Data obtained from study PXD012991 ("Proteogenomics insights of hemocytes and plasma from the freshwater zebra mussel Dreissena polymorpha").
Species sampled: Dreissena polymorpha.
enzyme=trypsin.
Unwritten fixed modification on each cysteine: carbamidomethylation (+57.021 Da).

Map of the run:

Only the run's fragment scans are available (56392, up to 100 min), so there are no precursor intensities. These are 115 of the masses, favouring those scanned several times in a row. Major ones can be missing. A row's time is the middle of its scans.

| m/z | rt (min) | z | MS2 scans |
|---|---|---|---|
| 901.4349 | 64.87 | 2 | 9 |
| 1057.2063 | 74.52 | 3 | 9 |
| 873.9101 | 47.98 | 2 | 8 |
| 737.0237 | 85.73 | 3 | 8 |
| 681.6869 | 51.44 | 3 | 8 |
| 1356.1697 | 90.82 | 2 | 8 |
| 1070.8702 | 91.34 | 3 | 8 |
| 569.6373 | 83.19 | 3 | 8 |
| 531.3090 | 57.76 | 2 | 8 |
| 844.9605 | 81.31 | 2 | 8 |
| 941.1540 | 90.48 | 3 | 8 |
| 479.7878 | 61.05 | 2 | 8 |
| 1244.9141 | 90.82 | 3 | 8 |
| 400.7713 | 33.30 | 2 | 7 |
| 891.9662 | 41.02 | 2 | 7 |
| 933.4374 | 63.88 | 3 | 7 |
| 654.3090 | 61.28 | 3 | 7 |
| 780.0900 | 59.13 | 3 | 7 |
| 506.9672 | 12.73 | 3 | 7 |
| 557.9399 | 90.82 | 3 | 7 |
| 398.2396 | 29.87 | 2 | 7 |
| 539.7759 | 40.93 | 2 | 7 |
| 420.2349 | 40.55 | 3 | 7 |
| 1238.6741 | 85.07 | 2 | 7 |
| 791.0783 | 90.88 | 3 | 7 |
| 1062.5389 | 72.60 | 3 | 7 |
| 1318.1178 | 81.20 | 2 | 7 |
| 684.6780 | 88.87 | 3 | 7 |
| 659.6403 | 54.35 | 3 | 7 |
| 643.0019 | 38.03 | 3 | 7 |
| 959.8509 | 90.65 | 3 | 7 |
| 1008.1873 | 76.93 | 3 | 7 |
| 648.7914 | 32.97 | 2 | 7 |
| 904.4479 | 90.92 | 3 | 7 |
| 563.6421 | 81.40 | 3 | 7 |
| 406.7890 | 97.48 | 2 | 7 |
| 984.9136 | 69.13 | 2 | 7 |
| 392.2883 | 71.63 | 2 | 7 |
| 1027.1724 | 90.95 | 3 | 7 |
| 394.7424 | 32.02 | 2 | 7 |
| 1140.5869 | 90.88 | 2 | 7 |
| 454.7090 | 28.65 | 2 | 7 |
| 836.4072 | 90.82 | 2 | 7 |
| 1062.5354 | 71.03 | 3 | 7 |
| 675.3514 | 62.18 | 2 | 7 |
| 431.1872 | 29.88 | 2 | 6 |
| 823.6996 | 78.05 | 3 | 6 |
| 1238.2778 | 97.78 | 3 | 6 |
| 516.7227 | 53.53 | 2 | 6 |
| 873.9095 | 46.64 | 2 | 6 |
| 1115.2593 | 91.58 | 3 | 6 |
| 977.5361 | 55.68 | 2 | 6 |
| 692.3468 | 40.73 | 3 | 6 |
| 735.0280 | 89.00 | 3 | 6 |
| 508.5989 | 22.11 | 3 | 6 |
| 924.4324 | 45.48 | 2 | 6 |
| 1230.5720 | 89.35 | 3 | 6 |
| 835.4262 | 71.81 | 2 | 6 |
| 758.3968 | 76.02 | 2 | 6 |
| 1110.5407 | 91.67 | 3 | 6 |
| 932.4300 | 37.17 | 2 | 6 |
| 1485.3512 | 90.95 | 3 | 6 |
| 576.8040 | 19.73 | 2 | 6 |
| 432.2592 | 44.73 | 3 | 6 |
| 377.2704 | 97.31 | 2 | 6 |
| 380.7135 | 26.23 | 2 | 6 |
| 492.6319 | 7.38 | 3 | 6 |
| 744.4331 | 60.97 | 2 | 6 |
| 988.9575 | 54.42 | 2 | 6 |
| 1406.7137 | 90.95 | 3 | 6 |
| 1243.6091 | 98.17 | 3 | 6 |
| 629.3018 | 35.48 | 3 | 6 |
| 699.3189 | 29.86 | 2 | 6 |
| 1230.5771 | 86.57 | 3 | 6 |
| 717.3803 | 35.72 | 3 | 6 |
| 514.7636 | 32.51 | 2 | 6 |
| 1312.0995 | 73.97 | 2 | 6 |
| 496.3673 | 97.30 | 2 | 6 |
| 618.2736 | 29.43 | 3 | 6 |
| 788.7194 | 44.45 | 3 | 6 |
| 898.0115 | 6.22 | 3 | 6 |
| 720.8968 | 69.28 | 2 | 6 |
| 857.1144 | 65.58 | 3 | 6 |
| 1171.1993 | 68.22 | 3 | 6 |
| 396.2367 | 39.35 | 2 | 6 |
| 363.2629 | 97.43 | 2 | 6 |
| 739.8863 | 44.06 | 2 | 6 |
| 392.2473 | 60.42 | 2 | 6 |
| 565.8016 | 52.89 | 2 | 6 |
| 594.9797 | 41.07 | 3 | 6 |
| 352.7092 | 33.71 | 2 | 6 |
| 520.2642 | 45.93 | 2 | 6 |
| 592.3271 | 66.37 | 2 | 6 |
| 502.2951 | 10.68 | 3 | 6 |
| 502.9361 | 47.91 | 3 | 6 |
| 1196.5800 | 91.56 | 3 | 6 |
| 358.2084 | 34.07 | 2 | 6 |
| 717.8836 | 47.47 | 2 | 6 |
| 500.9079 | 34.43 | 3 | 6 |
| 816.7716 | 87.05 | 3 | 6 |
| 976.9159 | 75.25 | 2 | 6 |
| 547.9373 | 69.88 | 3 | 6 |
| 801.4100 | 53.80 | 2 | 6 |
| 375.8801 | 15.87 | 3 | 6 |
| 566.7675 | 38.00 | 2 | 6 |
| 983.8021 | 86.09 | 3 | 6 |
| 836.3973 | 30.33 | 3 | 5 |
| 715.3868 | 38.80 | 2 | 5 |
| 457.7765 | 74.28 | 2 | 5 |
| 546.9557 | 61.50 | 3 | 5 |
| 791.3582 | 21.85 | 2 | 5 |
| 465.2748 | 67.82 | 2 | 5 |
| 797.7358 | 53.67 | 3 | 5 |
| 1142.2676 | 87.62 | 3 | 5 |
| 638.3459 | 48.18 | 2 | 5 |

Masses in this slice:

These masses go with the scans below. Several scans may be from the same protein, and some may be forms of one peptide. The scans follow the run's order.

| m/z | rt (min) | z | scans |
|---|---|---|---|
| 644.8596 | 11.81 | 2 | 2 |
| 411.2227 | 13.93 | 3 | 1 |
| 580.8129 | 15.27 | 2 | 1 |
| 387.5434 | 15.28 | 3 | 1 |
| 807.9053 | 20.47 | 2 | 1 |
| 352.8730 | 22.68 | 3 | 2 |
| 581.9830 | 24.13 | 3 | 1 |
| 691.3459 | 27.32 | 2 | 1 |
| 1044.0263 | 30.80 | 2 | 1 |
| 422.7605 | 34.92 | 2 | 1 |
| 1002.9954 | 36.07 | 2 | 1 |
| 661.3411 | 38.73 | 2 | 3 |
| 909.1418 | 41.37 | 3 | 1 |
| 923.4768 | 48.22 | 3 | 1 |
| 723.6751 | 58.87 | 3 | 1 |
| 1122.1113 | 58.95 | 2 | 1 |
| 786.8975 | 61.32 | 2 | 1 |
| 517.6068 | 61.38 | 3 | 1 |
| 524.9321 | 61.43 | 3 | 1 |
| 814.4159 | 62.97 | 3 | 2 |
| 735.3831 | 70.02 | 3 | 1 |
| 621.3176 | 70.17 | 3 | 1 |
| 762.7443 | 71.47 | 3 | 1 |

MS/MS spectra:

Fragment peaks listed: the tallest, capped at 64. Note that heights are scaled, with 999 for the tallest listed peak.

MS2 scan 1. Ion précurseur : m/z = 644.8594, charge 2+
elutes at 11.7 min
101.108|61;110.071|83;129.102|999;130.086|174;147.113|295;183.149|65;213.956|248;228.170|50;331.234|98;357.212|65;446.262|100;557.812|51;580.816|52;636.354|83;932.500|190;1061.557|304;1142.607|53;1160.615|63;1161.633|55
Best match: KVETQEKDALK (near certain, 99%)
Interpreted peaks:
101.108|61 = a1;110.071|83 = n/a;129.102|999 = y1-H2O;130.086|174 = y1-NH3;147.113|295 = y1;183.149|65 = n/a;213.956|248 = n/a;228.170|50 = b2;331.234|98 = y3;357.212|65 = b3;446.262|100 = y4;557.812|51 = n/a;580.816|52 = y10^2;636.354|83 = precursor-NH3^2;932.500|190 = y8;1061.557|304 = y9;1142.607|53 = b10;1160.615|63 = y10;1161.633|55 = n/a

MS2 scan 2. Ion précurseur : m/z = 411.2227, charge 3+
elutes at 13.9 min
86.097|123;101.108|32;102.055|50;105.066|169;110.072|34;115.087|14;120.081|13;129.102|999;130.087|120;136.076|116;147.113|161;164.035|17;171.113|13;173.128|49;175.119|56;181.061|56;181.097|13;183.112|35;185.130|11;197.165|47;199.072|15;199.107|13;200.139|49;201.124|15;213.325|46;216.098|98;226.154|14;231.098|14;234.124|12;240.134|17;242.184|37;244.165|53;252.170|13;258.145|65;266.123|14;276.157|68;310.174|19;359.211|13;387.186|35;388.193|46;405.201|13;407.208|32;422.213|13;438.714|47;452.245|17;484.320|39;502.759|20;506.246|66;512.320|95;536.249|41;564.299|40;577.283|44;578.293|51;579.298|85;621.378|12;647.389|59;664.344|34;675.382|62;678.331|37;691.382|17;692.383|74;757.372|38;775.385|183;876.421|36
Best match: SQLKPTATEEK (near certain, 99%)
Interpreted peaks:
86.097|123 = Imm-L/I;101.108|32 = Imm-K;102.055|50 = Imm-E;105.066|169 = n/a;110.072|34 = n/a;115.087|14 = n/a;120.081|13 = n/a;129.102|999 = y1-H2O;130.087|120 = y1-NH3;136.076|116 = n/a;147.113|161 = y1;164.035|17 = n/a;171.113|13 = n/a;173.128|49 = n/a;175.119|56 = n/a;181.061|56 = n/a;181.097|13 = n/a;183.112|35 = n/a;185.130|11 = n/a;197.165|47 = n/a;199.072|15 = b2-NH3;199.107|13 = n/a;200.139|49 = n/a;201.124|15 = n/a;213.325|46 = n/a;216.098|98 = b2;226.154|14 = n/a;231.098|14 = n/a;234.124|12 = n/a;240.134|17 = n/a;242.184|37 = n/a;244.165|53 = n/a;252.170|13 = n/a;258.145|65 = y2-H2O;266.123|14 = n/a;276.157|68 = y2;310.174|19 = n/a;359.211|13 = n/a;387.186|35 = y3-H2O;388.193|46 = y7^2;405.201|13 = y3;407.208|32 = n/a;422.213|13 = n/a;438.714|47 = n/a;452.245|17 = y8^2;484.320|39 = n/a;502.759|20 = n/a;506.246|66 = y4;512.320|95 = n/a;536.249|41 = n/a;564.299|40 = y10-NH3^2;577.283|44 = y5;578.293|51 = n/a;579.298|85 = n/a;621.378|12 = n/a;647.389|59 = n/a;664.344|34 = n/a;675.382|62 = n/a;678.331|37 = y6;691.382|17 = n/a;692.383|74 = n/a;757.372|38 = y7-H2O;775.385|183 = y7;876.421|36 = n/a

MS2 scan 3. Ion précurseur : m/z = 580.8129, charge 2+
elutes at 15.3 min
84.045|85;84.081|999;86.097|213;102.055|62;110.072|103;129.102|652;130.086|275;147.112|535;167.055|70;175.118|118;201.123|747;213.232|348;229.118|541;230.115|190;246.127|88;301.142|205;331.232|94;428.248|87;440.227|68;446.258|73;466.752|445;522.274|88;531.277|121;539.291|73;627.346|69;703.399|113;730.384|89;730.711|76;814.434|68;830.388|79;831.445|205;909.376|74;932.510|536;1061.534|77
Against scan 1, the neutral mass is about 128.09 Da lighter. The peaks in common include that scan's y1, y3, y4, y8 and y9. Moved by the same mass: scan 1's b3 to 229.118 (b2 here).
Best match: VETQEKDALK (near certain, 99%)
Interpreted peaks:
84.045|85 = Imm-E-H2O;84.081|999 = Imm-K-NH3;86.097|213 = Imm-L/I;102.055|62 = Imm-E;110.072|103 = n/a;129.102|652 = y1-H2O;130.086|275 = y1-NH3;147.112|535 = y1;167.055|70 = n/a;175.118|118 = n/a;201.123|747 = a2;213.232|348 = n/a;229.118|541 = b2;230.115|190 = int TQ;246.127|88 = n/a;301.142|205 = n/a;331.232|94 = y3;428.248|87 = y4-H2O;440.227|68 = n/a;446.258|73 = y4;466.752|445 = y8^2;522.274|88 = y9-H2O^2;531.277|121 = y9^2;539.291|73 = n/a;627.346|69 = n/a;703.399|113 = y6;730.384|89 = n/a;730.711|76 = n/a;814.434|68 = y7-NH3;830.388|79 = b7;831.445|205 = y7;909.376|74 = n/a;932.510|536 = y8;1061.534|77 = y9

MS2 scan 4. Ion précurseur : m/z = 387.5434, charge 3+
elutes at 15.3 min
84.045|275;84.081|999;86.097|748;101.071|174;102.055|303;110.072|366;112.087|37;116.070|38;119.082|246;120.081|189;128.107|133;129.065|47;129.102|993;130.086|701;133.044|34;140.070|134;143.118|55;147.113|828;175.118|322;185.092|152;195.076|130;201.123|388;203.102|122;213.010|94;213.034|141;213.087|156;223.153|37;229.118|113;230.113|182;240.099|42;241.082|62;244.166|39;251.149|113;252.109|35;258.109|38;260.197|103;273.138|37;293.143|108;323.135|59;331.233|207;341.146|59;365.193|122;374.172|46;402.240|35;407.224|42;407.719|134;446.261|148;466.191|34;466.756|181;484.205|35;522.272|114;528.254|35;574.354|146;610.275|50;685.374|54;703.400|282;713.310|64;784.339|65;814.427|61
Same neutral mass as scan 3, in a different charge state and at about the same time. The peaks in common include scan 3's b2, y1, y3, y4, y6 and y8^2.
Best match: VETQEKDALK (near certain, 99%)
Interpreted peaks:
84.045|275 = Imm-E-H2O;84.081|999 = Imm-K-NH3;86.097|748 = Imm-L/I;101.071|174 = Imm-Q;102.055|303 = Imm-E;110.072|366 = n/a;112.087|37 = n/a;116.070|38 = n/a;119.082|246 = n/a;120.081|189 = n/a;128.107|133 = n/a;129.065|47 = n/a;129.102|993 = y1-H2O;130.086|701 = y1-NH3;133.044|34 = n/a;140.070|134 = n/a;143.118|55 = n/a;147.113|828 = y1;175.118|322 = n/a;185.092|152 = n/a;195.076|130 = n/a;201.123|388 = a2;203.102|122 = n/a;213.010|94 = n/a;213.034|141 = n/a;213.087|156 = n/a;223.153|37 = n/a;229.118|113 = b2;230.113|182 = n/a;240.099|42 = n/a;241.082|62 = n/a;244.166|39 = n/a;251.149|113 = n/a;252.109|35 = n/a;258.109|38 = n/a;260.197|103 = y2;273.138|37 = n/a;293.143|108 = n/a;323.135|59 = n/a;331.233|207 = y3;341.146|59 = n/a;365.193|122 = n/a;374.172|46 = n/a;402.240|35 = n/a;407.224|42 = y7-H2O^2;407.719|134 = y7-NH3^2;446.261|148 = y4;466.191|34 = n/a;466.756|181 = y8^2;484.205|35 = n/a;522.272|114 = y9-H2O^2;528.254|35 = n/a;574.354|146 = y5;610.275|50 = n/a;685.374|54 = n/a;703.400|282 = y6;713.310|64 = n/a;784.339|65 = n/a;814.427|61 = y7-NH3

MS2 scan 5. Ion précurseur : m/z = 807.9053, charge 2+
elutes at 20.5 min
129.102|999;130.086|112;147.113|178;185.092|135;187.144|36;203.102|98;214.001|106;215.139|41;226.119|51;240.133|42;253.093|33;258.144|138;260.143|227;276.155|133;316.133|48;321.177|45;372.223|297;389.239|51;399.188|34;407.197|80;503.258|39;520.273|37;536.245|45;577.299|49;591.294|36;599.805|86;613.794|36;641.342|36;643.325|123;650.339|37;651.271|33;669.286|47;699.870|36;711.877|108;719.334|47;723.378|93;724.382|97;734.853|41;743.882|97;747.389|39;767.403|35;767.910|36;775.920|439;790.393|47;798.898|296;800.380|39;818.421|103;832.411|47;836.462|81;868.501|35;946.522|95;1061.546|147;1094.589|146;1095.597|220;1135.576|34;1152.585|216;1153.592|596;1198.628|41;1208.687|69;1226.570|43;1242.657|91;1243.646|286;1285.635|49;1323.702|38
Best match: ESISHDKATQELEK (near certain, 99%)
Interpreted peaks:
129.102|999 = y1-H2O;130.086|112 = y1-NH3;147.113|178 = y1;185.092|135 = n/a;187.144|36 = n/a;203.102|98 = n/a;214.001|106 = n/a;215.139|41 = n/a;226.119|51 = n/a;240.133|42 = n/a;253.093|33 = n/a;258.144|138 = y2-H2O;260.143|227 = n/a;276.155|133 = y2;316.133|48 = n/a;321.177|45 = n/a;372.223|297 = n/a;389.239|51 = y3;399.188|34 = b7^2;407.197|80 = n/a;503.258|39 = n/a;520.273|37 = n/a;536.245|45 = b5-H2O;577.299|49 = n/a;591.294|36 = y10-NH3^2;599.805|86 = y10^2;613.794|36 = b11^2;641.342|36 = n/a;643.325|123 = y11^2;650.339|37 = n/a;651.271|33 = b6-H2O;669.286|47 = b6;699.870|36 = y12^2;711.877|108 = n/a;719.334|47 = n/a;723.378|93 = n/a;724.382|97 = n/a;734.853|41 = b13^2;743.882|97 = n/a;747.389|39 = y6;767.403|35 = n/a;767.910|36 = n/a;775.920|439 = n/a;790.393|47 = n/a;798.898|296 = precursor-H2O^2;800.380|39 = n/a;818.421|103 = y7;832.411|47 = n/a;836.462|81 = n/a;868.501|35 = n/a;946.522|95 = y8;1061.546|147 = y9;1094.589|146 = n/a;1095.597|220 = n/a;1135.576|34 = n/a;1152.585|216 = n/a;1153.592|596 = n/a;1198.628|41 = y10;1208.687|69 = n/a;1226.570|43 = b11;1242.657|91 = n/a;1243.646|286 = n/a;1285.635|49 = y11;1323.702|38 = n/a
Probably mixed in: KYDLPEKRPDPQK/2 at m/z 807.44, with y3 372.223, b4 520.273, y7 868.501, y9 1094.589, b10 1242.657

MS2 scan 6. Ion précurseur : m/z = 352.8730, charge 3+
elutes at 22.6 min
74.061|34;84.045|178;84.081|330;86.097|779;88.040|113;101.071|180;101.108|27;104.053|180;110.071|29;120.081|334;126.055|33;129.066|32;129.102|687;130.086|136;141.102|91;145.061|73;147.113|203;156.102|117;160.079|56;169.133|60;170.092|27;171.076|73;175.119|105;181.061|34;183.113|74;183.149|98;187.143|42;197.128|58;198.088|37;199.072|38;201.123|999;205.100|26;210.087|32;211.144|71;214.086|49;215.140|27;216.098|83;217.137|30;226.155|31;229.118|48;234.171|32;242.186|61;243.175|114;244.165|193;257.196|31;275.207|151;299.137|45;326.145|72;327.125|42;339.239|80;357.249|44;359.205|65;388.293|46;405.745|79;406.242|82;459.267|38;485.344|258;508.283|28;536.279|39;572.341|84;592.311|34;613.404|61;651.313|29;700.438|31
Best match: DIQSGAPLKK (near certain, 99%)
Interpreted peaks:
74.061|34 = y1^2;84.045|178 = Imm-Q-NH3;84.081|330 = Imm-K-NH3;86.097|779 = Imm-L/I;88.040|113 = a1;101.071|180 = Imm-Q;101.108|27 = Imm-K;104.053|180 = n/a;110.071|29 = n/a;120.081|334 = n/a;126.055|33 = n/a;129.066|32 = int GA;129.102|687 = y1-H2O;130.086|136 = y1-NH3;141.102|91 = n/a;145.061|73 = int SG;147.113|203 = y1;156.102|117 = n/a;160.079|56 = n/a;169.133|60 = n/a;170.092|27 = n/a;171.076|73 = n/a;175.119|105 = n/a;181.061|34 = n/a;183.113|74 = n/a;183.149|98 = int PL-CO;187.143|42 = n/a;197.128|58 = n/a;198.088|37 = int QS-H2O;199.072|38 = n/a;201.123|999 = a2;205.100|26 = n/a;210.087|32 = n/a;211.144|71 = int PL;214.086|49 = n/a;215.140|27 = n/a;216.098|83 = int QS;217.137|30 = n/a;226.155|31 = n/a;229.118|48 = b2;234.171|32 = n/a;242.186|61 = int LK;243.175|114 = y4^2;244.165|193 = n/a;257.196|31 = y2-H2O;275.207|151 = y2;299.137|45 = n/a;326.145|72 = n/a;327.125|42 = n/a;339.239|80 = int PLK;357.249|44 = n/a;359.205|65 = n/a;388.293|46 = y3;405.745|79 = y8-H2O^2;406.242|82 = y8-NH3^2;459.267|38 = n/a;485.344|258 = y4;508.283|28 = n/a;536.279|39 = n/a;572.341|84 = n/a;592.311|34 = n/a;613.404|61 = y6;651.313|29 = b7-H2O;700.438|31 = y7

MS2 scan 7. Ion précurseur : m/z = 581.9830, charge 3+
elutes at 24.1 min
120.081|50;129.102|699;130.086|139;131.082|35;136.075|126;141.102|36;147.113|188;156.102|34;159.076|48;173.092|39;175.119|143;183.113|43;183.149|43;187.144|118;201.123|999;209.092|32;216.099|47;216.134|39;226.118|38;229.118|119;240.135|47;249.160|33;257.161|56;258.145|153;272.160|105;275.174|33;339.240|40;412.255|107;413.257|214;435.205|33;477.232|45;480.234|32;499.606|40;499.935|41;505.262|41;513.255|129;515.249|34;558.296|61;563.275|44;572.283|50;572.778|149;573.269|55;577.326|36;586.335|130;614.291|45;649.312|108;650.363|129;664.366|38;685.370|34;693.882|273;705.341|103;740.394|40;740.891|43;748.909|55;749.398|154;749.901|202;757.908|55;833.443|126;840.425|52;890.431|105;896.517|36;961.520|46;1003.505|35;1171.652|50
Best match: DIQSGAPLKKAETQEK isolated at M+1 (near certain, 98%)
Interpreted peaks:
120.081|50 = n/a;129.102|699 = y1-H2O;130.086|139 = y1-NH3;131.082|35 = n/a;136.075|126 = n/a;141.102|36 = n/a;147.113|188 = y1;156.102|34 = n/a;159.076|48 = n/a;173.092|39 = n/a;175.119|143 = n/a;183.113|43 = n/a;183.149|43 = n/a;187.144|118 = n/a;201.123|999 = a2;209.092|32 = n/a;216.099|47 = int QS;216.134|39 = n/a;226.118|38 = int GAP;229.118|119 = b2;240.135|47 = n/a;249.160|33 = n/a;257.161|56 = n/a;258.145|153 = y2-H2O;272.160|105 = n/a;275.174|33 = n/a;339.240|40 = int PLK;412.255|107 = n/a;413.257|214 = n/a;435.205|33 = n/a;477.232|45 = n/a;480.234|32 = n/a;499.606|40 = n/a;499.935|41 = n/a;505.262|41 = y4;513.255|129 = n/a;515.249|34 = n/a;558.296|61 = n/a;563.275|44 = n/a;572.283|50 = n/a;572.778|149 = n/a;573.269|55 = n/a;577.326|36 = y10-H2O^2;586.335|130 = y10^2;614.291|45 = n/a;649.312|108 = n/a;650.363|129 = y12^2;664.366|38 = n/a;685.370|34 = y13-NH3^2;693.882|273 = y13^2;705.341|103 = y6;740.394|40 = n/a;740.891|43 = n/a;748.909|55 = y14-H2O^2;749.398|154 = y14-NH3^2;749.901|202 = y14-NH3^2+i;757.908|55 = y14^2;833.443|126 = y7;840.425|52 = n/a;890.431|105 = n/a;896.517|36 = n/a;961.520|46 = y8;1003.505|35 = n/a;1171.652|50 = y10

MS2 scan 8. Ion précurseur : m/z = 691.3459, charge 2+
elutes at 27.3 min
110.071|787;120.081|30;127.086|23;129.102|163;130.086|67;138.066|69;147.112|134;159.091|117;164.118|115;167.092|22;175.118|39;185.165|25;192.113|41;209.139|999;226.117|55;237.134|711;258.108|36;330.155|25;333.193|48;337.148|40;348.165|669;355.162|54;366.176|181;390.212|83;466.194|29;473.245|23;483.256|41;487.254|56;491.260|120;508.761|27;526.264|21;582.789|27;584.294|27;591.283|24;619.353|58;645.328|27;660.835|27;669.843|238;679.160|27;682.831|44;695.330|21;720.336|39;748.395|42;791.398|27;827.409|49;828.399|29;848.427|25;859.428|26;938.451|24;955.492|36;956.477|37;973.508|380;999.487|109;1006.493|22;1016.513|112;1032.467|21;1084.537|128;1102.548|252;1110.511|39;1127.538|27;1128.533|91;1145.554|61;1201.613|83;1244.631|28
Best match: HVEPQEK[Carbamyl]TGWK (very likely, 85%)
Interpreted peaks:
110.071|787 = Imm-H;120.081|30 = n/a;127.086|23 = n/a;129.102|163 = y1-H2O;130.086|67 = y1-NH3;138.066|69 = n/a;147.112|134 = y1;159.091|117 = Imm-W;164.118|115 = n/a;167.092|22 = n/a;175.118|39 = n/a;185.165|25 = n/a;192.113|41 = n/a;209.139|999 = a2;226.117|55 = int PQ;237.134|711 = b2;258.108|36 = int QE;330.155|25 = n/a;333.193|48 = y2;337.148|40 = int EPQ-H2O;348.165|669 = b3-H2O;355.162|54 = int EPQ;366.176|181 = b3;390.212|83 = y3;466.194|29 = n/a;473.245|23 = y4-H2O;483.256|41 = n/a;487.254|56 = n/a;491.260|120 = y4;508.761|27 = y8^2;526.264|21 = int PQEK[Carbamyl];582.789|27 = n/a;584.294|27 = n/a;591.283|24 = b5;619.353|58 = n/a;645.328|27 = y5-NH3;660.835|27 = n/a;669.843|238 = n/a;679.160|27 = n/a;682.831|44 = precursor-NH3^2;695.330|21 = n/a;720.336|39 = b6;748.395|42 = n/a;791.398|27 = y6;827.409|49 = n/a;828.399|29 = n/a;848.427|25 = n/a;859.428|26 = n/a;938.451|24 = n/a;955.492|36 = n/a;956.477|37 = n/a;973.508|380 = n/a;999.487|109 = y8-NH3;1006.493|22 = n/a;1016.513|112 = y8;1032.467|21 = b9-NH3;1084.537|128 = n/a;1102.548|252 = n/a;1110.511|39 = n/a;1127.538|27 = y9-H2O;1128.533|91 = y9-NH3;1145.554|61 = y9;1201.613|83 = n/a;1244.631|28 = y10

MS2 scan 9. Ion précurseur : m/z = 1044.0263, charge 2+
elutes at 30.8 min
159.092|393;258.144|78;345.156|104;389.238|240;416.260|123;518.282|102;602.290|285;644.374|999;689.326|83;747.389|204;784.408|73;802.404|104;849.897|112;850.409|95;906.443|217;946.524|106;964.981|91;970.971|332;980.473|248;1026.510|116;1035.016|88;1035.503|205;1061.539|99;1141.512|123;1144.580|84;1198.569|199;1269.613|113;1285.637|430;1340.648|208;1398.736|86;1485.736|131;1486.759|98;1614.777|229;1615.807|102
Against scan 5, the neutral mass is about 472.24 Da heavier. The peaks in common include that scan's y3, y6, y8, y9 and y11. Shifted by that mass, divided by the ion's charge: that scan's b6 to 1141.512 (b10 here), b11^2 to 849.897 (b15^2 here), b13^2 to 970.971 (b17^2 here).
Best match: TGWKESISHDKATQELEK (near certain, 99%)
Interpreted peaks:
159.092|393 = Imm-W;258.144|78 = y2-H2O;345.156|104 = b3;389.238|240 = y3;416.260|123 = n/a;518.282|102 = y4;602.290|285 = b5;644.374|999 = n/a;689.326|83 = b6;747.389|204 = y6;784.408|73 = b7-H2O;802.404|104 = b7;849.897|112 = b15^2;850.409|95 = n/a;906.443|217 = b16^2;946.524|106 = y8;964.981|91 = y16^2;970.971|332 = b17^2;980.473|248 = n/a;1026.510|116 = b9;1035.016|88 = precursor-H2O^2;1035.503|205 = precursor-NH3^2;1061.539|99 = y9;1141.512|123 = b10;1144.580|84 = n/a;1198.569|199 = n/a;1269.613|113 = b11;1285.637|430 = y11;1340.648|208 = b12;1398.736|86 = y12;1485.736|131 = y13;1486.759|98 = n/a;1614.777|229 = y14;1615.807|102 = n/a

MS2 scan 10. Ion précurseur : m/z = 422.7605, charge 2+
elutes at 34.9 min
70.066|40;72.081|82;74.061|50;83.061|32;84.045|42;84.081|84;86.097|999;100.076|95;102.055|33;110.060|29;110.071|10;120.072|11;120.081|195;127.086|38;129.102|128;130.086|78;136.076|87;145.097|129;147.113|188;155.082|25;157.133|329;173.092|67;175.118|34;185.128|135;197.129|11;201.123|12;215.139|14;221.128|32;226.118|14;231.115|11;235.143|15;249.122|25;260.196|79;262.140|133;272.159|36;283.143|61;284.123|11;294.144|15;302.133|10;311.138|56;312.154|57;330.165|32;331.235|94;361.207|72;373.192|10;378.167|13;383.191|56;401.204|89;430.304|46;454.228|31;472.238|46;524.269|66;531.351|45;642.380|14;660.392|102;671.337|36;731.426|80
Best match: LAETVAIK (near certain, 99%)
Interpreted peaks:
70.066|40 = n/a;72.081|82 = Imm-V;74.061|50 = Imm-T;83.061|32 = n/a;84.045|42 = Imm-E-H2O;84.081|84 = Imm-K-NH3;86.097|999 = Imm-L/I;100.076|95 = n/a;102.055|33 = Imm-E;110.060|29 = n/a;110.071|10 = n/a;120.072|11 = n/a;120.081|195 = n/a;127.086|38 = n/a;129.102|128 = y1-H2O;130.086|78 = y1-NH3;136.076|87 = n/a;145.097|129 = n/a;147.113|188 = y1;155.082|25 = n/a;157.133|329 = a2;173.092|67 = n/a;175.118|34 = n/a;185.128|135 = b2;197.129|11 = n/a;201.123|12 = int TV;215.139|14 = n/a;221.128|32 = n/a;226.118|14 = n/a;231.115|11 = n/a;235.143|15 = n/a;249.122|25 = n/a;260.196|79 = y2;262.140|133 = n/a;272.159|36 = int TVA;283.143|61 = n/a;284.123|11 = int AET-H2O;294.144|15 = n/a;302.133|10 = int AET;311.138|56 = n/a;312.154|57 = int ETV-H2O;330.165|32 = int ETV;331.235|94 = y3;361.207|72 = n/a;373.192|10 = n/a;378.167|13 = n/a;383.191|56 = n/a;401.204|89 = int AETV;430.304|46 = y4;454.228|31 = n/a;472.238|46 = n/a;524.269|66 = n/a;531.351|45 = y5;642.380|14 = y6-H2O;660.392|102 = y6;671.337|36 = n/a;731.426|80 = y7

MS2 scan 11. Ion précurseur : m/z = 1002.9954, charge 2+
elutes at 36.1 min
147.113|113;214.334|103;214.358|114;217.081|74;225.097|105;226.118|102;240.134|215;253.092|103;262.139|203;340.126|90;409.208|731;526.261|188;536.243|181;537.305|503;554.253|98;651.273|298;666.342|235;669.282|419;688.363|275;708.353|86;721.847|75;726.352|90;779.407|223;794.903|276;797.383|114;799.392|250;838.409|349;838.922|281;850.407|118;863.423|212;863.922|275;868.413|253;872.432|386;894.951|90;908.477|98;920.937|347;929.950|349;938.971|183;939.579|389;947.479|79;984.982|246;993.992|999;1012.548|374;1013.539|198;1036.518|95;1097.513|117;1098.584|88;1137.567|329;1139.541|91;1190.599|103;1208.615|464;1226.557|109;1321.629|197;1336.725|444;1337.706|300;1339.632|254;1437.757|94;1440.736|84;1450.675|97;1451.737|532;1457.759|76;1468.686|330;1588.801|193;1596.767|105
Compared with scan 5, this peptide measures about 390.18 Da heavier. The peaks in common include that scan's b6, b11 and y1. Moved by the same mass, divided by the ion's charge: scan 5's b13^2 to 929.950 (b16^2 here), y2 to 666.342 (y5 here), y6 to 1137.567 (y9 here), y7 to 1208.615 (y10 here), y8 to 1336.725 (y11 here).
Best match: ESISHDKATQELEKFDK (near certain, 99%)
Interpreted peaks:
147.113|113 = y1;214.334|103 = n/a;214.358|114 = n/a;217.081|74 = b2;225.097|105 = int SH;226.118|102 = n/a;240.134|215 = n/a;253.092|103 = int HD;262.139|203 = y2;340.126|90 = int SHD;409.208|731 = y3;526.261|188 = a5;536.243|181 = b5-H2O;537.305|503 = y4;554.253|98 = b5;651.273|298 = b6-H2O;666.342|235 = y5;669.282|419 = b6;688.363|275 = n/a;708.353|86 = n/a;721.847|75 = n/a;726.352|90 = n/a;779.407|223 = n/a;794.903|276 = y13^2;797.383|114 = b7;799.392|250 = n/a;838.409|349 = y14^2;838.922|281 = n/a;850.407|118 = b8-H2O;863.423|212 = b15-H2O^2;863.922|275 = b15-NH3^2;868.413|253 = b8;872.432|386 = b15^2;894.951|90 = y15^2;908.477|98 = y7;920.937|347 = b16-H2O^2;929.950|349 = b16^2;938.971|183 = n/a;939.579|389 = n/a;947.479|79 = n/a;984.982|246 = n/a;993.992|999 = precursor-H2O^2;1012.548|374 = n/a;1013.539|198 = n/a;1036.518|95 = y8;1097.513|117 = b10;1098.584|88 = n/a;1137.567|329 = y9;1139.541|91 = n/a;1190.599|103 = y10-H2O;1208.615|464 = y10;1226.557|109 = b11;1321.629|197 = b12-H2O;1336.725|444 = y11;1337.706|300 = n/a;1339.632|254 = b12;1437.757|94 = n/a;1440.736|84 = n/a;1450.675|97 = b13-H2O;1451.737|532 = y12;1457.759|76 = n/a;1468.686|330 = b13;1588.801|193 = y13;1596.767|105 = b14

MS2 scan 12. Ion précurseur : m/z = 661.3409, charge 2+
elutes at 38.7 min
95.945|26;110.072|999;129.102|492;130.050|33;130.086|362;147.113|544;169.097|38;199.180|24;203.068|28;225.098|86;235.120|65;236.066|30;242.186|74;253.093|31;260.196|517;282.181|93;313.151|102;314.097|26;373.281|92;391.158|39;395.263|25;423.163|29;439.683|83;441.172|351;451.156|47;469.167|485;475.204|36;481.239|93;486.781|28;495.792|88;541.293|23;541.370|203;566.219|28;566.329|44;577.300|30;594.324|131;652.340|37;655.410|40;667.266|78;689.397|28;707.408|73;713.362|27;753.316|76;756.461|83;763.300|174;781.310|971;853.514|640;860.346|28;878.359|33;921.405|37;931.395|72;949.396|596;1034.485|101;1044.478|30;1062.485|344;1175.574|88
Best match: [Acetyl]-SSDHPTNPALLK (near certain, 99%)
Interpreted peaks:
95.945|26 = n/a;110.072|999 = Imm-H;129.102|492 = y1-H2O;130.050|33 = b1;130.086|362 = y1-NH3;147.113|544 = y1;169.097|38 = int PA;199.180|24 = n/a;203.068|28 = int SD;225.098|86 = int DH-CO;235.120|65 = int HP;236.066|30 = n/a;242.186|74 = y2-H2O;253.093|31 = int DH;260.196|517 = y2;282.181|93 = int PAL;313.151|102 = int PTN;314.097|26 = b3-H2O;373.281|92 = y3;391.158|39 = b7^2;395.263|25 = int PALL;423.163|29 = n/a;439.683|83 = b8^2;441.172|351 = a4;451.156|47 = b4-H2O;469.167|485 = b4;475.204|36 = b9^2;481.239|93 = int PTNPA;486.781|28 = y9-H2O^2;495.792|88 = y9^2;541.293|23 = n/a;541.370|203 = y5;566.219|28 = b5;566.329|44 = n/a;577.300|30 = n/a;594.324|131 = int PTNPAL;652.340|37 = precursor-H2O^2;655.410|40 = y6;667.266|78 = b6;689.397|28 = n/a;707.408|73 = n/a;713.362|27 = n/a;753.316|76 = a7;756.461|83 = y7;763.300|174 = b7-H2O;781.310|971 = b7;853.514|640 = y8;860.346|28 = b8-H2O;878.359|33 = b8;921.405|37 = a9;931.395|72 = b9-H2O;949.396|596 = b9;1034.485|101 = a10;1044.478|30 = b10-H2O;1062.485|344 = b10;1175.574|88 = b11

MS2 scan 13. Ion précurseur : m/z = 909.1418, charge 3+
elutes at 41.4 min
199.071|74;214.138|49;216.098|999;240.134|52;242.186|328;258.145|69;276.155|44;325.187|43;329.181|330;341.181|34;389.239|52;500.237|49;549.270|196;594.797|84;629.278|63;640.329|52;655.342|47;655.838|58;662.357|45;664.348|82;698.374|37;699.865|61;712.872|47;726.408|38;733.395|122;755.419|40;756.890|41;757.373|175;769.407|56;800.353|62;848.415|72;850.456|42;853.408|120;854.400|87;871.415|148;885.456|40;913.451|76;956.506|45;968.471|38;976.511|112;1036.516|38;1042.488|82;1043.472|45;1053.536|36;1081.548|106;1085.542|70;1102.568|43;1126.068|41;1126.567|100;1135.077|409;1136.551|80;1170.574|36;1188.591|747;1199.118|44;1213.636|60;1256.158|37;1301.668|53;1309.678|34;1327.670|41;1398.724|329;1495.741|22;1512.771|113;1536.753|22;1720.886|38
Relative to scan 2, this peptide measures about 1493.76 Da heavier. The peaks in common include that scan's b2 and y2. Shifted by that mass, divided by the ion's charge: that scan's y7^2 to 1135.077 (y20^2 here), y8^2 to 1199.118 (y21^2 here).
Best match: SQLKPTATEEKNPLPDKDAICLEK (near certain, 99%)
Interpreted peaks:
199.071|74 = b2-NH3;214.138|49 = n/a;216.098|999 = b2;240.134|52 = n/a;242.186|328 = int LK;258.145|69 = y2-H2O;276.155|44 = y2;325.187|43 = int NPL;329.181|330 = b3;341.181|34 = int PDK;389.239|52 = y3;500.237|49 = int PTATE;549.270|196 = y4;594.797|84 = y10^2;629.278|63 = int PTATEE;640.329|52 = int PDKDAI;655.342|47 = b12-H2O^2;655.838|58 = b12-NH3^2;662.357|45 = y5;664.348|82 = b12^2;698.374|37 = n/a;699.865|61 = y12^2;712.872|47 = b13^2;726.408|38 = b7;733.395|122 = y6;755.419|40 = n/a;756.890|41 = y13^2;757.373|175 = n/a;769.407|56 = b14^2;800.353|62 = n/a;848.415|72 = y7;850.456|42 = n/a;853.408|120 = n/a;854.400|87 = n/a;871.415|148 = n/a;885.456|40 = y15^2;913.451|76 = n/a;956.506|45 = b9;968.471|38 = n/a;976.511|112 = y8;1036.516|38 = n/a;1042.488|82 = n/a;1043.472|45 = n/a;1053.536|36 = n/a;1081.548|106 = n/a;1085.542|70 = b10;1102.568|43 = n/a;1126.068|41 = y20-H2O^2;1126.567|100 = y20-NH3^2;1135.077|409 = y20^2;1136.551|80 = n/a;1170.574|36 = y10-H2O;1188.591|747 = y10;1199.118|44 = y21^2;1213.636|60 = b11;1256.158|37 = n/a;1301.668|53 = y11;1309.678|34 = b12-H2O;1327.670|41 = b12;1398.724|329 = y12;1495.741|22 = y13-NH3;1512.771|113 = y13;1536.753|22 = n/a;1720.886|38 = n/a

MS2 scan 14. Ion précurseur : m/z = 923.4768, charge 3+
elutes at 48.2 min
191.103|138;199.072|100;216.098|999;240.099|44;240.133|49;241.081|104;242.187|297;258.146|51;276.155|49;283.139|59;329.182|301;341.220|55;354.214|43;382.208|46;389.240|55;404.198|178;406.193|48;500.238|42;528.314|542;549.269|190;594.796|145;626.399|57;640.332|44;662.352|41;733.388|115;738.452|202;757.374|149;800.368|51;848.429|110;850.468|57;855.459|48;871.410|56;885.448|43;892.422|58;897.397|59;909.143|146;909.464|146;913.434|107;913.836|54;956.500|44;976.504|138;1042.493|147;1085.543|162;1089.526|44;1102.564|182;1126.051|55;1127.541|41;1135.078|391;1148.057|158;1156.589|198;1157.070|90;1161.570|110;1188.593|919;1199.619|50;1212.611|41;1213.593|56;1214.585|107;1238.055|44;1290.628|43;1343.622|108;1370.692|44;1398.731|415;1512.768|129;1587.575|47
Relative to scan 13, this peptide measures about 43.01 Da heavier. The peaks in common include scan 13's y5, y6, y7, y8, y10, y10^2, y12 and y13. Shifted by that mass, divided by the ion's charge: scan 13's b12 to 1370.692, y20^2 to 1156.589.
Best match: SQLKPTATEEK[Carbamyl]NPLPDKDAICLEK (likely, 80%); alternatively SQLK[Carbamyl]PTATEEKNPLPDKDAICLEK (long shot, 10%)
The doubt is over which residue is modified.
Interpreted peaks (top candidate):
191.103|138 = n/a;199.072|100 = b2-NH3;216.098|999 = b2;240.099|44 = n/a;240.133|49 = n/a;241.081|104 = n/a;242.187|297 = int LK;258.146|51 = y2-H2O;276.155|49 = y2;283.139|59 = n/a;329.182|301 = b3;341.220|55 = n/a;354.214|43 = n/a;382.208|46 = n/a;389.240|55 = y3;404.198|178 = n/a;406.193|48 = n/a;500.238|42 = int PTATE;528.314|542 = n/a;549.269|190 = y4;594.796|145 = y10^2;626.399|57 = n/a;640.332|44 = int PDKDAI;662.352|41 = y5;733.388|115 = y6;738.452|202 = n/a;757.374|149 = n/a;800.368|51 = n/a;848.429|110 = y7;850.468|57 = n/a;855.459|48 = n/a;871.410|56 = n/a;885.448|43 = n/a;892.422|58 = n/a;897.397|59 = n/a;909.143|146 = n/a;909.464|146 = n/a;913.434|107 = n/a;913.836|54 = n/a;956.500|44 = b9;976.504|138 = y8;1042.493|147 = n/a;1085.543|162 = b10;1089.526|44 = n/a;1102.564|182 = n/a;1126.051|55 = n/a;1127.541|41 = n/a;1135.078|391 = n/a;1148.057|158 = y20-NH3^2;1156.589|198 = y20^2;1157.070|90 = n/a;1161.570|110 = n/a;1188.593|919 = y10;1199.619|50 = n/a;1212.611|41 = n/a;1213.593|56 = n/a;1214.585|107 = n/a;1238.055|44 = n/a;1290.628|43 = n/a;1343.622|108 = n/a;1370.692|44 = b12;1398.731|415 = y12;1512.768|129 = y13;1587.575|47 = n/a

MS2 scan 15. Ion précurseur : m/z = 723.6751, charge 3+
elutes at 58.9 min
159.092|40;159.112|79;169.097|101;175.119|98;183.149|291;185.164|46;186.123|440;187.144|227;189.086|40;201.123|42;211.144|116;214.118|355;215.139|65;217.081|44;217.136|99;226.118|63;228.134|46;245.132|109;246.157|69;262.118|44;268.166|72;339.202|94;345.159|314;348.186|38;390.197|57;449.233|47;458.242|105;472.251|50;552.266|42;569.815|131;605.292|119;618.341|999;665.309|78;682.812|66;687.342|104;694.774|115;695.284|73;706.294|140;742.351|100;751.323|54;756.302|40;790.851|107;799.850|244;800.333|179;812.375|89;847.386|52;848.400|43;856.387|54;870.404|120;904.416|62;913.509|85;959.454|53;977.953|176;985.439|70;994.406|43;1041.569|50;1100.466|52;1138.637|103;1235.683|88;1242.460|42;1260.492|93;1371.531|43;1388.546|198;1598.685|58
Best match: NVMLLPIGACDDGAHSQNEK (near certain, 99%)
Interpreted peaks:
159.092|40 = n/a;159.112|79 = n/a;169.097|101 = n/a;175.119|98 = n/a;183.149|291 = n/a;185.164|46 = n/a;186.123|440 = a2;187.144|227 = n/a;189.086|40 = n/a;201.123|42 = n/a;211.144|116 = n/a;214.118|355 = b2;215.139|65 = n/a;217.081|44 = n/a;217.136|99 = n/a;226.118|63 = n/a;228.134|46 = n/a;245.132|109 = n/a;246.157|69 = n/a;262.118|44 = n/a;268.166|72 = int PIG;339.202|94 = int PIGA;345.159|314 = b3;348.186|38 = n/a;390.197|57 = y3;449.233|47 = n/a;458.242|105 = b4;472.251|50 = n/a;552.266|42 = n/a;569.815|131 = n/a;605.292|119 = y5;618.341|999 = n/a;665.309|78 = n/a;682.812|66 = n/a;687.342|104 = n/a;694.774|115 = y13^2;695.284|73 = n/a;706.294|140 = n/a;742.351|100 = y6;751.323|54 = y14^2;756.302|40 = n/a;790.851|107 = y15-H2O^2;799.850|244 = y15^2;800.333|179 = n/a;812.375|89 = n/a;847.386|52 = y16-H2O^2;848.400|43 = n/a;856.387|54 = y16^2;870.404|120 = y8;904.416|62 = y17-NH3^2;913.509|85 = n/a;959.454|53 = n/a;977.953|176 = n/a;985.439|70 = y9;994.406|43 = n/a;1041.569|50 = n/a;1100.466|52 = y10;1138.637|103 = n/a;1235.683|88 = n/a;1242.460|42 = y11-H2O;1260.492|93 = y11;1371.531|43 = y13-NH3;1388.546|198 = y13;1598.685|58 = y15
Probably mixed in: SVGKCDDSFNTFFSETGSGK/3 at m/z 723.98, with y4 348.186, y5 449.233, y7 665.309, y8 812.375

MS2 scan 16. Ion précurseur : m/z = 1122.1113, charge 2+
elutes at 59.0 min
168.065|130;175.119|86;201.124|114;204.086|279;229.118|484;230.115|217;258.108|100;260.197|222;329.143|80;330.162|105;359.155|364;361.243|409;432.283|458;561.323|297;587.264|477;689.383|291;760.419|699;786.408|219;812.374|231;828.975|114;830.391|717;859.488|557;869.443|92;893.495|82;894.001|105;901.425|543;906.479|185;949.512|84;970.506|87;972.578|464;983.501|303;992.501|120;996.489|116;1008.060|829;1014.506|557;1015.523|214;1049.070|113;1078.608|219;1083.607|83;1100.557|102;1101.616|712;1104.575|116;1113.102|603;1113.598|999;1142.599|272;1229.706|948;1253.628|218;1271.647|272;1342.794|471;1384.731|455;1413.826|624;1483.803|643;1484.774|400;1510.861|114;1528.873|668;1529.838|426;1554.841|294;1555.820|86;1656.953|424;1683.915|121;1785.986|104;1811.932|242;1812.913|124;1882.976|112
Against scan 3, the neutral mass is about 1082.60 Da heavier. The peaks in common include scan 3's b2 and b7. Shifted by that mass, divided by the ion's charge: that scan's y1 to 1229.706 (y11 here), y3 to 1413.826 (y13 here), y4 to 1528.873 (y14 here), y6 to 1785.986 (y16 here), y8^2 to 1008.060 (y18^2 here).
Best match: VETQEKDALKEIVAQEATLK (near certain, 99%)
Interpreted peaks:
168.065|130 = n/a;175.119|86 = n/a;201.124|114 = a2;204.086|279 = n/a;229.118|484 = b2;230.115|217 = int TQ;258.108|100 = int QE;260.197|222 = y2;329.143|80 = int AQE;330.162|105 = b3;359.155|364 = int ETQ;361.243|409 = y3;432.283|458 = y4;561.323|297 = y5;587.264|477 = b5;689.383|291 = y6;760.419|699 = y7;786.408|219 = n/a;812.374|231 = b7-H2O;828.975|114 = y15^2;830.391|717 = b7;859.488|557 = y8;869.443|92 = n/a;893.495|82 = y16^2;894.001|105 = y16^2+i;901.425|543 = b8;906.479|185 = b16^2;949.512|84 = n/a;970.506|87 = n/a;972.578|464 = y9;983.501|303 = b18-H2O^2;992.501|120 = b18^2;996.489|116 = b9-H2O;1008.060|829 = y18^2;1014.506|557 = b9;1015.523|214 = n/a;1049.070|113 = b19^2;1078.608|219 = n/a;1083.607|83 = y10-H2O;1100.557|102 = n/a;1101.616|712 = y10;1104.575|116 = n/a;1113.102|603 = precursor-H2O^2;1113.598|999 = precursor-NH3^2;1142.599|272 = b10;1229.706|948 = y11;1253.628|218 = b11-H2O;1271.647|272 = b11;1342.794|471 = y12;1384.731|455 = b12;1413.826|624 = y13;1483.803|643 = b13;1484.774|400 = n/a;1510.861|114 = y14-H2O;1528.873|668 = y14;1529.838|426 = n/a;1554.841|294 = b14;1555.820|86 = n/a;1656.953|424 = y15;1683.915|121 = n/a;1785.986|104 = y16;1811.932|242 = b16;1812.913|124 = n/a;1882.976|112 = b17

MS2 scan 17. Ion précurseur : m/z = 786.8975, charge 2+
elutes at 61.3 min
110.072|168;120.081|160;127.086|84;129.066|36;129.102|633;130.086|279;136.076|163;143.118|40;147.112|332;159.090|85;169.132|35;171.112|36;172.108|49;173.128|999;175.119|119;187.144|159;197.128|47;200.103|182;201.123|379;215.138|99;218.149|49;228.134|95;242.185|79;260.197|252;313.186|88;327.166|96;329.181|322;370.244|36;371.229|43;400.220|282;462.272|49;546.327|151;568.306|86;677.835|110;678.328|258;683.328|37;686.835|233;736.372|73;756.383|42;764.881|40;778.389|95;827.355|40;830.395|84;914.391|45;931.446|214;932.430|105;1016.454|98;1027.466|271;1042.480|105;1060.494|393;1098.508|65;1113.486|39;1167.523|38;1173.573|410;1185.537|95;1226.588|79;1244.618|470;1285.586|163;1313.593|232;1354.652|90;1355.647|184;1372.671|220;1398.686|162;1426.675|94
Best match: TVQAIETFDASQLK + a sodium ion in place of a proton (+21.982 Da) (site open) (very likely, 90%)
Interpreted peaks:
110.072|168 = n/a;120.081|160 = Imm-F;127.086|84 = n/a;129.066|36 = n/a;129.102|633 = y1-H2O;130.086|279 = y1-NH3;136.076|163 = n/a;143.118|40 = n/a;147.112|332 = y1;159.090|85 = n/a;169.132|35 = n/a;171.112|36 = n/a;172.108|49 = int QA-CO;173.128|999 = a2;175.119|119 = n/a;187.144|159 = n/a;197.128|47 = n/a;200.103|182 = int QA;201.123|379 = b2;215.138|99 = n/a;218.149|49 = n/a;228.134|95 = int VQ;242.185|79 = y2-H2O;260.197|252 = y2;313.186|88 = int QAI;327.166|96 = n/a;329.181|322 = b3;370.244|36 = y3-H2O;371.229|43 = y3-NH3;400.220|282 = b4;462.272|49 = n/a;546.327|151 = y5;568.306|86 = n/a;677.835|110 = y12-H2O^2;678.328|258 = y12-NH3^2;683.328|37 = y6;686.835|233 = y12^2;736.372|73 = y13^2;756.383|42 = n/a;764.881|40 = n/a;778.389|95 = precursor-NH3^2;827.355|40 = n/a;830.395|84 = y7;914.391|45 = n/a;931.446|214 = y8;932.430|105 = n/a;1016.454|98 = n/a;1027.466|271 = b9;1042.480|105 = y9-H2O;1060.494|393 = y9;1098.508|65 = b10;1113.486|39 = n/a;1167.523|38 = b11-H2O;1173.573|410 = y10;1185.537|95 = b11;1226.588|79 = y11-H2O;1244.618|470 = y11;1285.586|163 = n/a;1313.593|232 = b12;1354.652|90 = y12-H2O;1355.647|184 = y12-NH3;1372.671|220 = y12;1398.686|162 = a13;1426.675|94 = b13

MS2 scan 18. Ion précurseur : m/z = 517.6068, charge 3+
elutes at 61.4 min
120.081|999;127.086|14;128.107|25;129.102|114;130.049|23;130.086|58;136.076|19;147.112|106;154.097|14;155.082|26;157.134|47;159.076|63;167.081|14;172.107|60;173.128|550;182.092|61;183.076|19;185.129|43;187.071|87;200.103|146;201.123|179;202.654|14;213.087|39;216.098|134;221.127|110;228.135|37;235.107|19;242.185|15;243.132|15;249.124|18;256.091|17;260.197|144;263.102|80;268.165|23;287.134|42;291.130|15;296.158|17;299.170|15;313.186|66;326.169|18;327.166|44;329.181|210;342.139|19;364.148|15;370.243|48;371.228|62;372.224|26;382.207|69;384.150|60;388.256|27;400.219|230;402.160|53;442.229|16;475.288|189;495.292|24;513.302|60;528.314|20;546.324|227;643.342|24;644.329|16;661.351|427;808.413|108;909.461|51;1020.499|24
Compared with scan 17, this peptide measures about 21.98 Da lighter. Recurring here: that scan's b2, b3, b4, y1, y2 and y5. Shifted by that mass: scan 17's y6 to 661.351, y7 to 808.413, y8 to 909.461.
Best match: TVQAIETFDASQLK (near certain, 99%)
Interpreted peaks:
120.081|999 = Imm-F;127.086|14 = n/a;128.107|25 = n/a;129.102|114 = y1-H2O;130.049|23 = n/a;130.086|58 = y1-NH3;136.076|19 = n/a;147.112|106 = y1;154.097|14 = n/a;155.082|26 = n/a;157.134|47 = int AI-CO;159.076|63 = int AS;167.081|14 = n/a;172.107|60 = int QA-CO;173.128|550 = a2;182.092|61 = n/a;183.076|19 = n/a;185.129|43 = int AI;187.071|87 = int DA;200.103|146 = int QA;201.123|179 = b2;202.654|14 = n/a;213.087|39 = n/a;216.098|134 = int SQ;221.127|110 = int TF-CO;228.135|37 = int VQ;235.107|19 = int FD-CO;242.185|15 = y2-H2O;243.132|15 = int IE;249.124|18 = int TF;256.091|17 = n/a;260.197|144 = y2;263.102|80 = int FD;268.165|23 = n/a;287.134|42 = int ASQ;291.130|15 = n/a;296.158|17 = n/a;299.170|15 = int VQA;313.186|66 = int QAI;326.169|18 = n/a;327.166|44 = n/a;329.181|210 = b3;342.139|19 = n/a;364.148|15 = int TFD;370.243|48 = y3-H2O;371.228|62 = y3-NH3;372.224|26 = a4;382.207|69 = b4-H2O;384.150|60 = n/a;388.256|27 = y3;400.219|230 = b4;402.160|53 = int DASQ;442.229|16 = int QAIE;475.288|189 = y4;495.292|24 = b5-H2O;513.302|60 = b5;528.314|20 = y5-H2O;546.324|227 = y5;643.342|24 = y6-H2O;644.329|16 = y6-NH3;661.351|427 = y6;808.413|108 = y7;909.461|51 = y8;1020.499|24 = y9-H2O

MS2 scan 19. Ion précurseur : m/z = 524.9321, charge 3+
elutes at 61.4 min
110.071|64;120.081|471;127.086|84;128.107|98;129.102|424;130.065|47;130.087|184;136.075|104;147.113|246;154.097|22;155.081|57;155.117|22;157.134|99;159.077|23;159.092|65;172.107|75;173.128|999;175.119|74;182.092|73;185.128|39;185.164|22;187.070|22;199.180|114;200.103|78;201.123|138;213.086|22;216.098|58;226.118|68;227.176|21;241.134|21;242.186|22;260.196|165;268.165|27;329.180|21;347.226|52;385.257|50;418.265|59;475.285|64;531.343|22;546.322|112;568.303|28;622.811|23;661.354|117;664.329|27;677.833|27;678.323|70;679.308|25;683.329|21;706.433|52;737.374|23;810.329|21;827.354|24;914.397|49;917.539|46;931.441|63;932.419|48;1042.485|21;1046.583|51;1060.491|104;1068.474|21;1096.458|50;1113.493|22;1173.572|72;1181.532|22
Same neutral mass as scan 17, at another charge and at about the same time. A modification may sit on another residue here, which would move the fragments between the two sites. Shared peaks include scan 17's b2, b3, y1, y2, y5, y9 and y10.
Best match: TVQAIETFDASQLK with a sodium ion in place of a proton (+21.982 Da); the site is not settled (very likely, 90%)
Interpreted peaks:
110.071|64 = n/a;120.081|471 = Imm-F;127.086|84 = n/a;128.107|98 = n/a;129.102|424 = y1-H2O;130.065|47 = n/a;130.087|184 = y1-NH3;136.075|104 = n/a;147.113|246 = y1;154.097|22 = n/a;155.081|57 = n/a;155.117|22 = n/a;157.134|99 = int AI-CO;159.077|23 = int AS;159.092|65 = n/a;172.107|75 = int QA-CO;173.128|999 = a2;175.119|74 = n/a;182.092|73 = n/a;185.128|39 = int AI;185.164|22 = n/a;187.070|22 = int DA;199.180|114 = n/a;200.103|78 = int QA;201.123|138 = b2;213.086|22 = n/a;216.098|58 = int SQ;226.118|68 = n/a;227.176|21 = n/a;241.134|21 = n/a;242.186|22 = y2-H2O;260.196|165 = y2;268.165|27 = n/a;329.180|21 = b3;347.226|52 = n/a;385.257|50 = n/a;418.265|59 = n/a;475.285|64 = y4;531.343|22 = n/a;546.322|112 = y5;568.303|28 = n/a;622.811|23 = y11^2;661.354|117 = y6;664.329|27 = b6;677.833|27 = y12-H2O^2;678.323|70 = y12-NH3^2;679.308|25 = n/a;683.329|21 = n/a;706.433|52 = n/a;737.374|23 = n/a;810.329|21 = n/a;827.354|24 = n/a;914.397|49 = n/a;917.539|46 = n/a;931.441|63 = n/a;932.419|48 = n/a;1042.485|21 = y9-H2O;1046.583|51 = n/a;1060.491|104 = y9;1068.474|21 = n/a;1096.458|50 = n/a;1113.493|22 = n/a;1173.572|72 = y10;1181.532|22 = n/a

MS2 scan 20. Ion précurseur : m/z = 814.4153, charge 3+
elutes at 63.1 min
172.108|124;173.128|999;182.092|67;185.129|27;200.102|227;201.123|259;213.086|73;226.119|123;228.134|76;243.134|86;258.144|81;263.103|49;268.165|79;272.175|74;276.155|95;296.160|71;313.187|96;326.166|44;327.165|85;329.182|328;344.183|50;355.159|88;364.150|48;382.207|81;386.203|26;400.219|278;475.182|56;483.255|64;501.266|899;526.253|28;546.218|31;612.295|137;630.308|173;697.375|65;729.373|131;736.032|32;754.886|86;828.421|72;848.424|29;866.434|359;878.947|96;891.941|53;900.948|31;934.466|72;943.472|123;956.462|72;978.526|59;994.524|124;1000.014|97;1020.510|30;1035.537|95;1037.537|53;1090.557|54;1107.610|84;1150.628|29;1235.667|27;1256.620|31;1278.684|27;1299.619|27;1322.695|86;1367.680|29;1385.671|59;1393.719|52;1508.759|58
Best match: no confident match

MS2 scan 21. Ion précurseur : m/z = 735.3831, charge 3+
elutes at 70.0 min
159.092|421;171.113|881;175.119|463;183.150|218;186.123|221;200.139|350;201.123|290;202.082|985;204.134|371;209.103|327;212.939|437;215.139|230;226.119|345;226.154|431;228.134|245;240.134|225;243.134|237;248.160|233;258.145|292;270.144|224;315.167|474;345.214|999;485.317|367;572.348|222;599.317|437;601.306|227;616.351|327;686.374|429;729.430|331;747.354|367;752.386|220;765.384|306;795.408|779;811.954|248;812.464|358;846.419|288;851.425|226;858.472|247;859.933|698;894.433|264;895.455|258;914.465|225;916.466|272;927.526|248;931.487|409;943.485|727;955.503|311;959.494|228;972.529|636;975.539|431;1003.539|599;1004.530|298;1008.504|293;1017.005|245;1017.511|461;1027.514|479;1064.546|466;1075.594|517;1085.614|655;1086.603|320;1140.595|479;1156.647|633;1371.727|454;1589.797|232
Best match: AVSNLESMSQALNELRQQGK isolated at M+1 (very likely, 90%)
Interpreted peaks:
159.092|421 = n/a;171.113|881 = b2;175.119|463 = n/a;183.150|218 = n/a;186.123|221 = y2-H2O;200.139|350 = n/a;201.123|290 = n/a;202.082|985 = n/a;204.134|371 = y2;209.103|327 = n/a;212.939|437 = n/a;215.139|230 = n/a;226.119|345 = n/a;226.154|431 = n/a;228.134|245 = n/a;240.134|225 = b3-H2O;243.134|237 = n/a;248.160|233 = n/a;258.145|292 = b3;270.144|224 = n/a;315.167|474 = y3-NH3;345.214|999 = n/a;485.317|367 = n/a;572.348|222 = n/a;599.317|437 = y5-NH3;601.306|227 = n/a;616.351|327 = y5;686.374|429 = y12^2;729.430|331 = y6;747.354|367 = n/a;752.386|220 = n/a;765.384|306 = n/a;795.408|779 = y14^2;811.954|248 = n/a;812.464|358 = n/a;846.419|288 = n/a;851.425|226 = y15-NH3^2;858.472|247 = y7;859.933|698 = y15^2;894.433|264 = n/a;895.455|258 = n/a;914.465|225 = n/a;916.466|272 = y16^2;927.526|248 = n/a;931.487|409 = n/a;943.485|727 = n/a;955.503|311 = y8-NH3;959.494|228 = n/a;972.529|636 = y8;975.539|431 = n/a;1003.539|599 = n/a;1004.530|298 = n/a;1008.504|293 = y18-NH3^2;1017.005|245 = y18^2;1017.511|461 = y18^2+i;1027.514|479 = n/a;1064.546|466 = n/a;1075.594|517 = n/a;1085.614|655 = y9;1086.603|320 = n/a;1140.595|479 = n/a;1156.647|633 = y10;1371.727|454 = y12;1589.797|232 = y14

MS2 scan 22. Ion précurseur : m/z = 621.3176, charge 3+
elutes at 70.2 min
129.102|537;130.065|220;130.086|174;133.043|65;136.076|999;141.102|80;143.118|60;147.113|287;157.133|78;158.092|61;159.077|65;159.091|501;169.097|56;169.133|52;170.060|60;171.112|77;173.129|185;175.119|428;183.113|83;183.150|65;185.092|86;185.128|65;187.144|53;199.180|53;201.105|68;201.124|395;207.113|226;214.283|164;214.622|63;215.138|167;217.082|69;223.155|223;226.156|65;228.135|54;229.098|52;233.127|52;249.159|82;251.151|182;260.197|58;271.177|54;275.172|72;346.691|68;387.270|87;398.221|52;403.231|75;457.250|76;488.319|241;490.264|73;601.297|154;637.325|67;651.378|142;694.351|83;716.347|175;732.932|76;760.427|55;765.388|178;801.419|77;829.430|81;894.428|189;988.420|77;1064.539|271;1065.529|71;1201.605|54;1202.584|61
Best match: YPSLSLHGIEGAFSGAGAK (near certain, 99%)
Interpreted peaks:
129.102|537 = y1-H2O;130.065|220 = n/a;130.086|174 = y1-NH3;133.043|65 = n/a;136.076|999 = Imm-Y;141.102|80 = n/a;143.118|60 = n/a;147.113|287 = y1;157.133|78 = n/a;158.092|61 = n/a;159.077|65 = n/a;159.091|501 = n/a;169.097|56 = n/a;169.133|52 = n/a;170.060|60 = n/a;171.112|77 = n/a;173.129|185 = n/a;175.119|428 = n/a;183.113|83 = n/a;183.150|65 = n/a;185.092|86 = n/a;185.128|65 = n/a;187.144|53 = n/a;199.180|53 = n/a;201.105|68 = n/a;201.124|395 = y2-NH3;207.113|226 = n/a;214.283|164 = n/a;214.622|63 = n/a;215.138|167 = n/a;217.082|69 = n/a;223.155|223 = n/a;226.156|65 = n/a;228.135|54 = n/a;229.098|52 = n/a;233.127|52 = a2;249.159|82 = n/a;251.151|182 = n/a;260.197|58 = n/a;271.177|54 = n/a;275.172|72 = y3;346.691|68 = n/a;387.270|87 = n/a;398.221|52 = n/a;403.231|75 = y5;457.250|76 = n/a;488.319|241 = n/a;490.264|73 = y6;601.297|154 = y13^2;637.325|67 = y7;651.378|142 = n/a;694.351|83 = n/a;716.347|175 = n/a;732.932|76 = n/a;760.427|55 = n/a;765.388|178 = y9;801.419|77 = y17^2;829.430|81 = n/a;894.428|189 = y10;988.420|77 = n/a;1064.539|271 = y12;1065.529|71 = n/a;1201.605|54 = y13;1202.584|61 = n/a

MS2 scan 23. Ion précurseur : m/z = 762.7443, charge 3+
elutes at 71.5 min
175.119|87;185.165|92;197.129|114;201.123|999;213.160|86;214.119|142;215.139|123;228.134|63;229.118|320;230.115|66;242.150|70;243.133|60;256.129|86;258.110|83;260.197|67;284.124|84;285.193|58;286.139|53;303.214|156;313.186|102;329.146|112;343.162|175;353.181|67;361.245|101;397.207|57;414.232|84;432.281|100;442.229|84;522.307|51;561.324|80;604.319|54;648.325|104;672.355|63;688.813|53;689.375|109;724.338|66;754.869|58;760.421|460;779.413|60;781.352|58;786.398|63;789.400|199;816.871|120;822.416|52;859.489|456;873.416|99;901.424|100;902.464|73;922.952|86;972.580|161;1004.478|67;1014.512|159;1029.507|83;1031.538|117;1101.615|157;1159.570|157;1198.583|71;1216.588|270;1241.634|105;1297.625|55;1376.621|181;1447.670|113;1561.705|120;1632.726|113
Best match: unidentified

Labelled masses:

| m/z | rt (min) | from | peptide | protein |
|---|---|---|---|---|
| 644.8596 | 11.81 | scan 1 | KVETQEKDALK | Thymosin beta (A0A9D4KH13) |
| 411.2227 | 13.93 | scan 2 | SQLKPTATEEK | Thymosin beta (A0A9D4KH13) |
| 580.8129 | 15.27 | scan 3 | VETQEKDALK | Thymosin beta (A0A9D4KH13) |
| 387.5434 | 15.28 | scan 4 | VETQEKDALK | Thymosin beta (A0A9D4KH13) |
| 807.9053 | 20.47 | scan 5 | ESISHDKATQELEK | Thymosin beta (A0A9D4KH13) |
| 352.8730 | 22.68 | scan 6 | DIQSGAPLKK | Thymosin beta (A0A9D4KH13) |
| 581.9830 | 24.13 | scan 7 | DIQSGAPLKKAETQEK isolated at M+1 | Thymosin beta (A0A9D4KH13) |
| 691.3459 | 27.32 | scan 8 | HVEPQEK[Carbamyl]TGWK | Thymosin beta (A0A9D4KH13) |
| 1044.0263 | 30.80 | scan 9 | TGWKESISHDKATQELEK | Thymosin beta (A0A9D4KH13) |
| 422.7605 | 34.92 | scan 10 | LAETVAIK | Peptidase M20 dimerisation domain-containing protein (A0A9D4RS62) |
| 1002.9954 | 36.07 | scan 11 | ESISHDKATQELEKFDK | Thymosin beta (A0A9D4KH13) |
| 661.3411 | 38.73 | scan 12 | [Acetyl]-SSDHPTNPALLK | Thymosin beta (A0A9D4KH13) |
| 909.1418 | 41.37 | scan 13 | SQLKPTATEEKNPLPDKDAICLEK | Thymosin beta (A0A9D4KH13) |
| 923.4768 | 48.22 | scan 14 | SQLKPTATEEK[Carbamyl]NPLPDKDAICLEK (site uncertain) | Thymosin beta (A0A9D4KH13) |
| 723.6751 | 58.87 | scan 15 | NVMLLPIGACDDGAHSQNEK | Peptidase M20 dimerisation domain-containing protein (A0A9D4RS62) |
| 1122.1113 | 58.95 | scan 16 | VETQEKDALKEIVAQEATLK | Thymosin beta (A0A9D4KH13) |
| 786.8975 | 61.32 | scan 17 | TVQAIETFDASQLK with a sodium ion in place of a proton (+21.982 Da); the site is not settled | Thymosin beta (A0A9D4KH13) |
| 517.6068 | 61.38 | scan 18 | TVQAIETFDASQLK | Thymosin beta (A0A9D4KH13) |
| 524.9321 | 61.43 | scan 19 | TVQAIETFDASQLK and a sodium ion in place of a proton (+21.982 Da), position not fixed by the fragments | Thymosin beta (A0A9D4KH13) |
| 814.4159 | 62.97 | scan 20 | unknown | - |
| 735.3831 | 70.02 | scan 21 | AVSNLESMSQALNELRQQGK isolated at M+1 | Vinculin (A0A9D4N7T8) |
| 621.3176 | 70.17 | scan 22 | YPSLSLHGIEGAFSGAGAK | Peptidase M20 dimerisation domain-containing protein (A0A9D4RS62) |
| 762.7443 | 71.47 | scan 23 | unknown | - |

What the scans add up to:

- Scans 1, 2, 3, 4, 5, 6, 7, 8, 9, 11, 12, 13, 14, 16, 17, 18 and 19: 13 peptides of Thymosin beta (DPMN_113171, A0A9D4KH13). These scans cover residues 2-29, 43-108 and 127-147 of its 182 residues.
- Scans 10, 15 and 22: 3 peptides of Peptidase M20 dimerisation domain-containing protein (DPMN_000796, A0A9D4RS62). These scans cover residues 19-26, 308-326 and 428-447 of its 458 residues.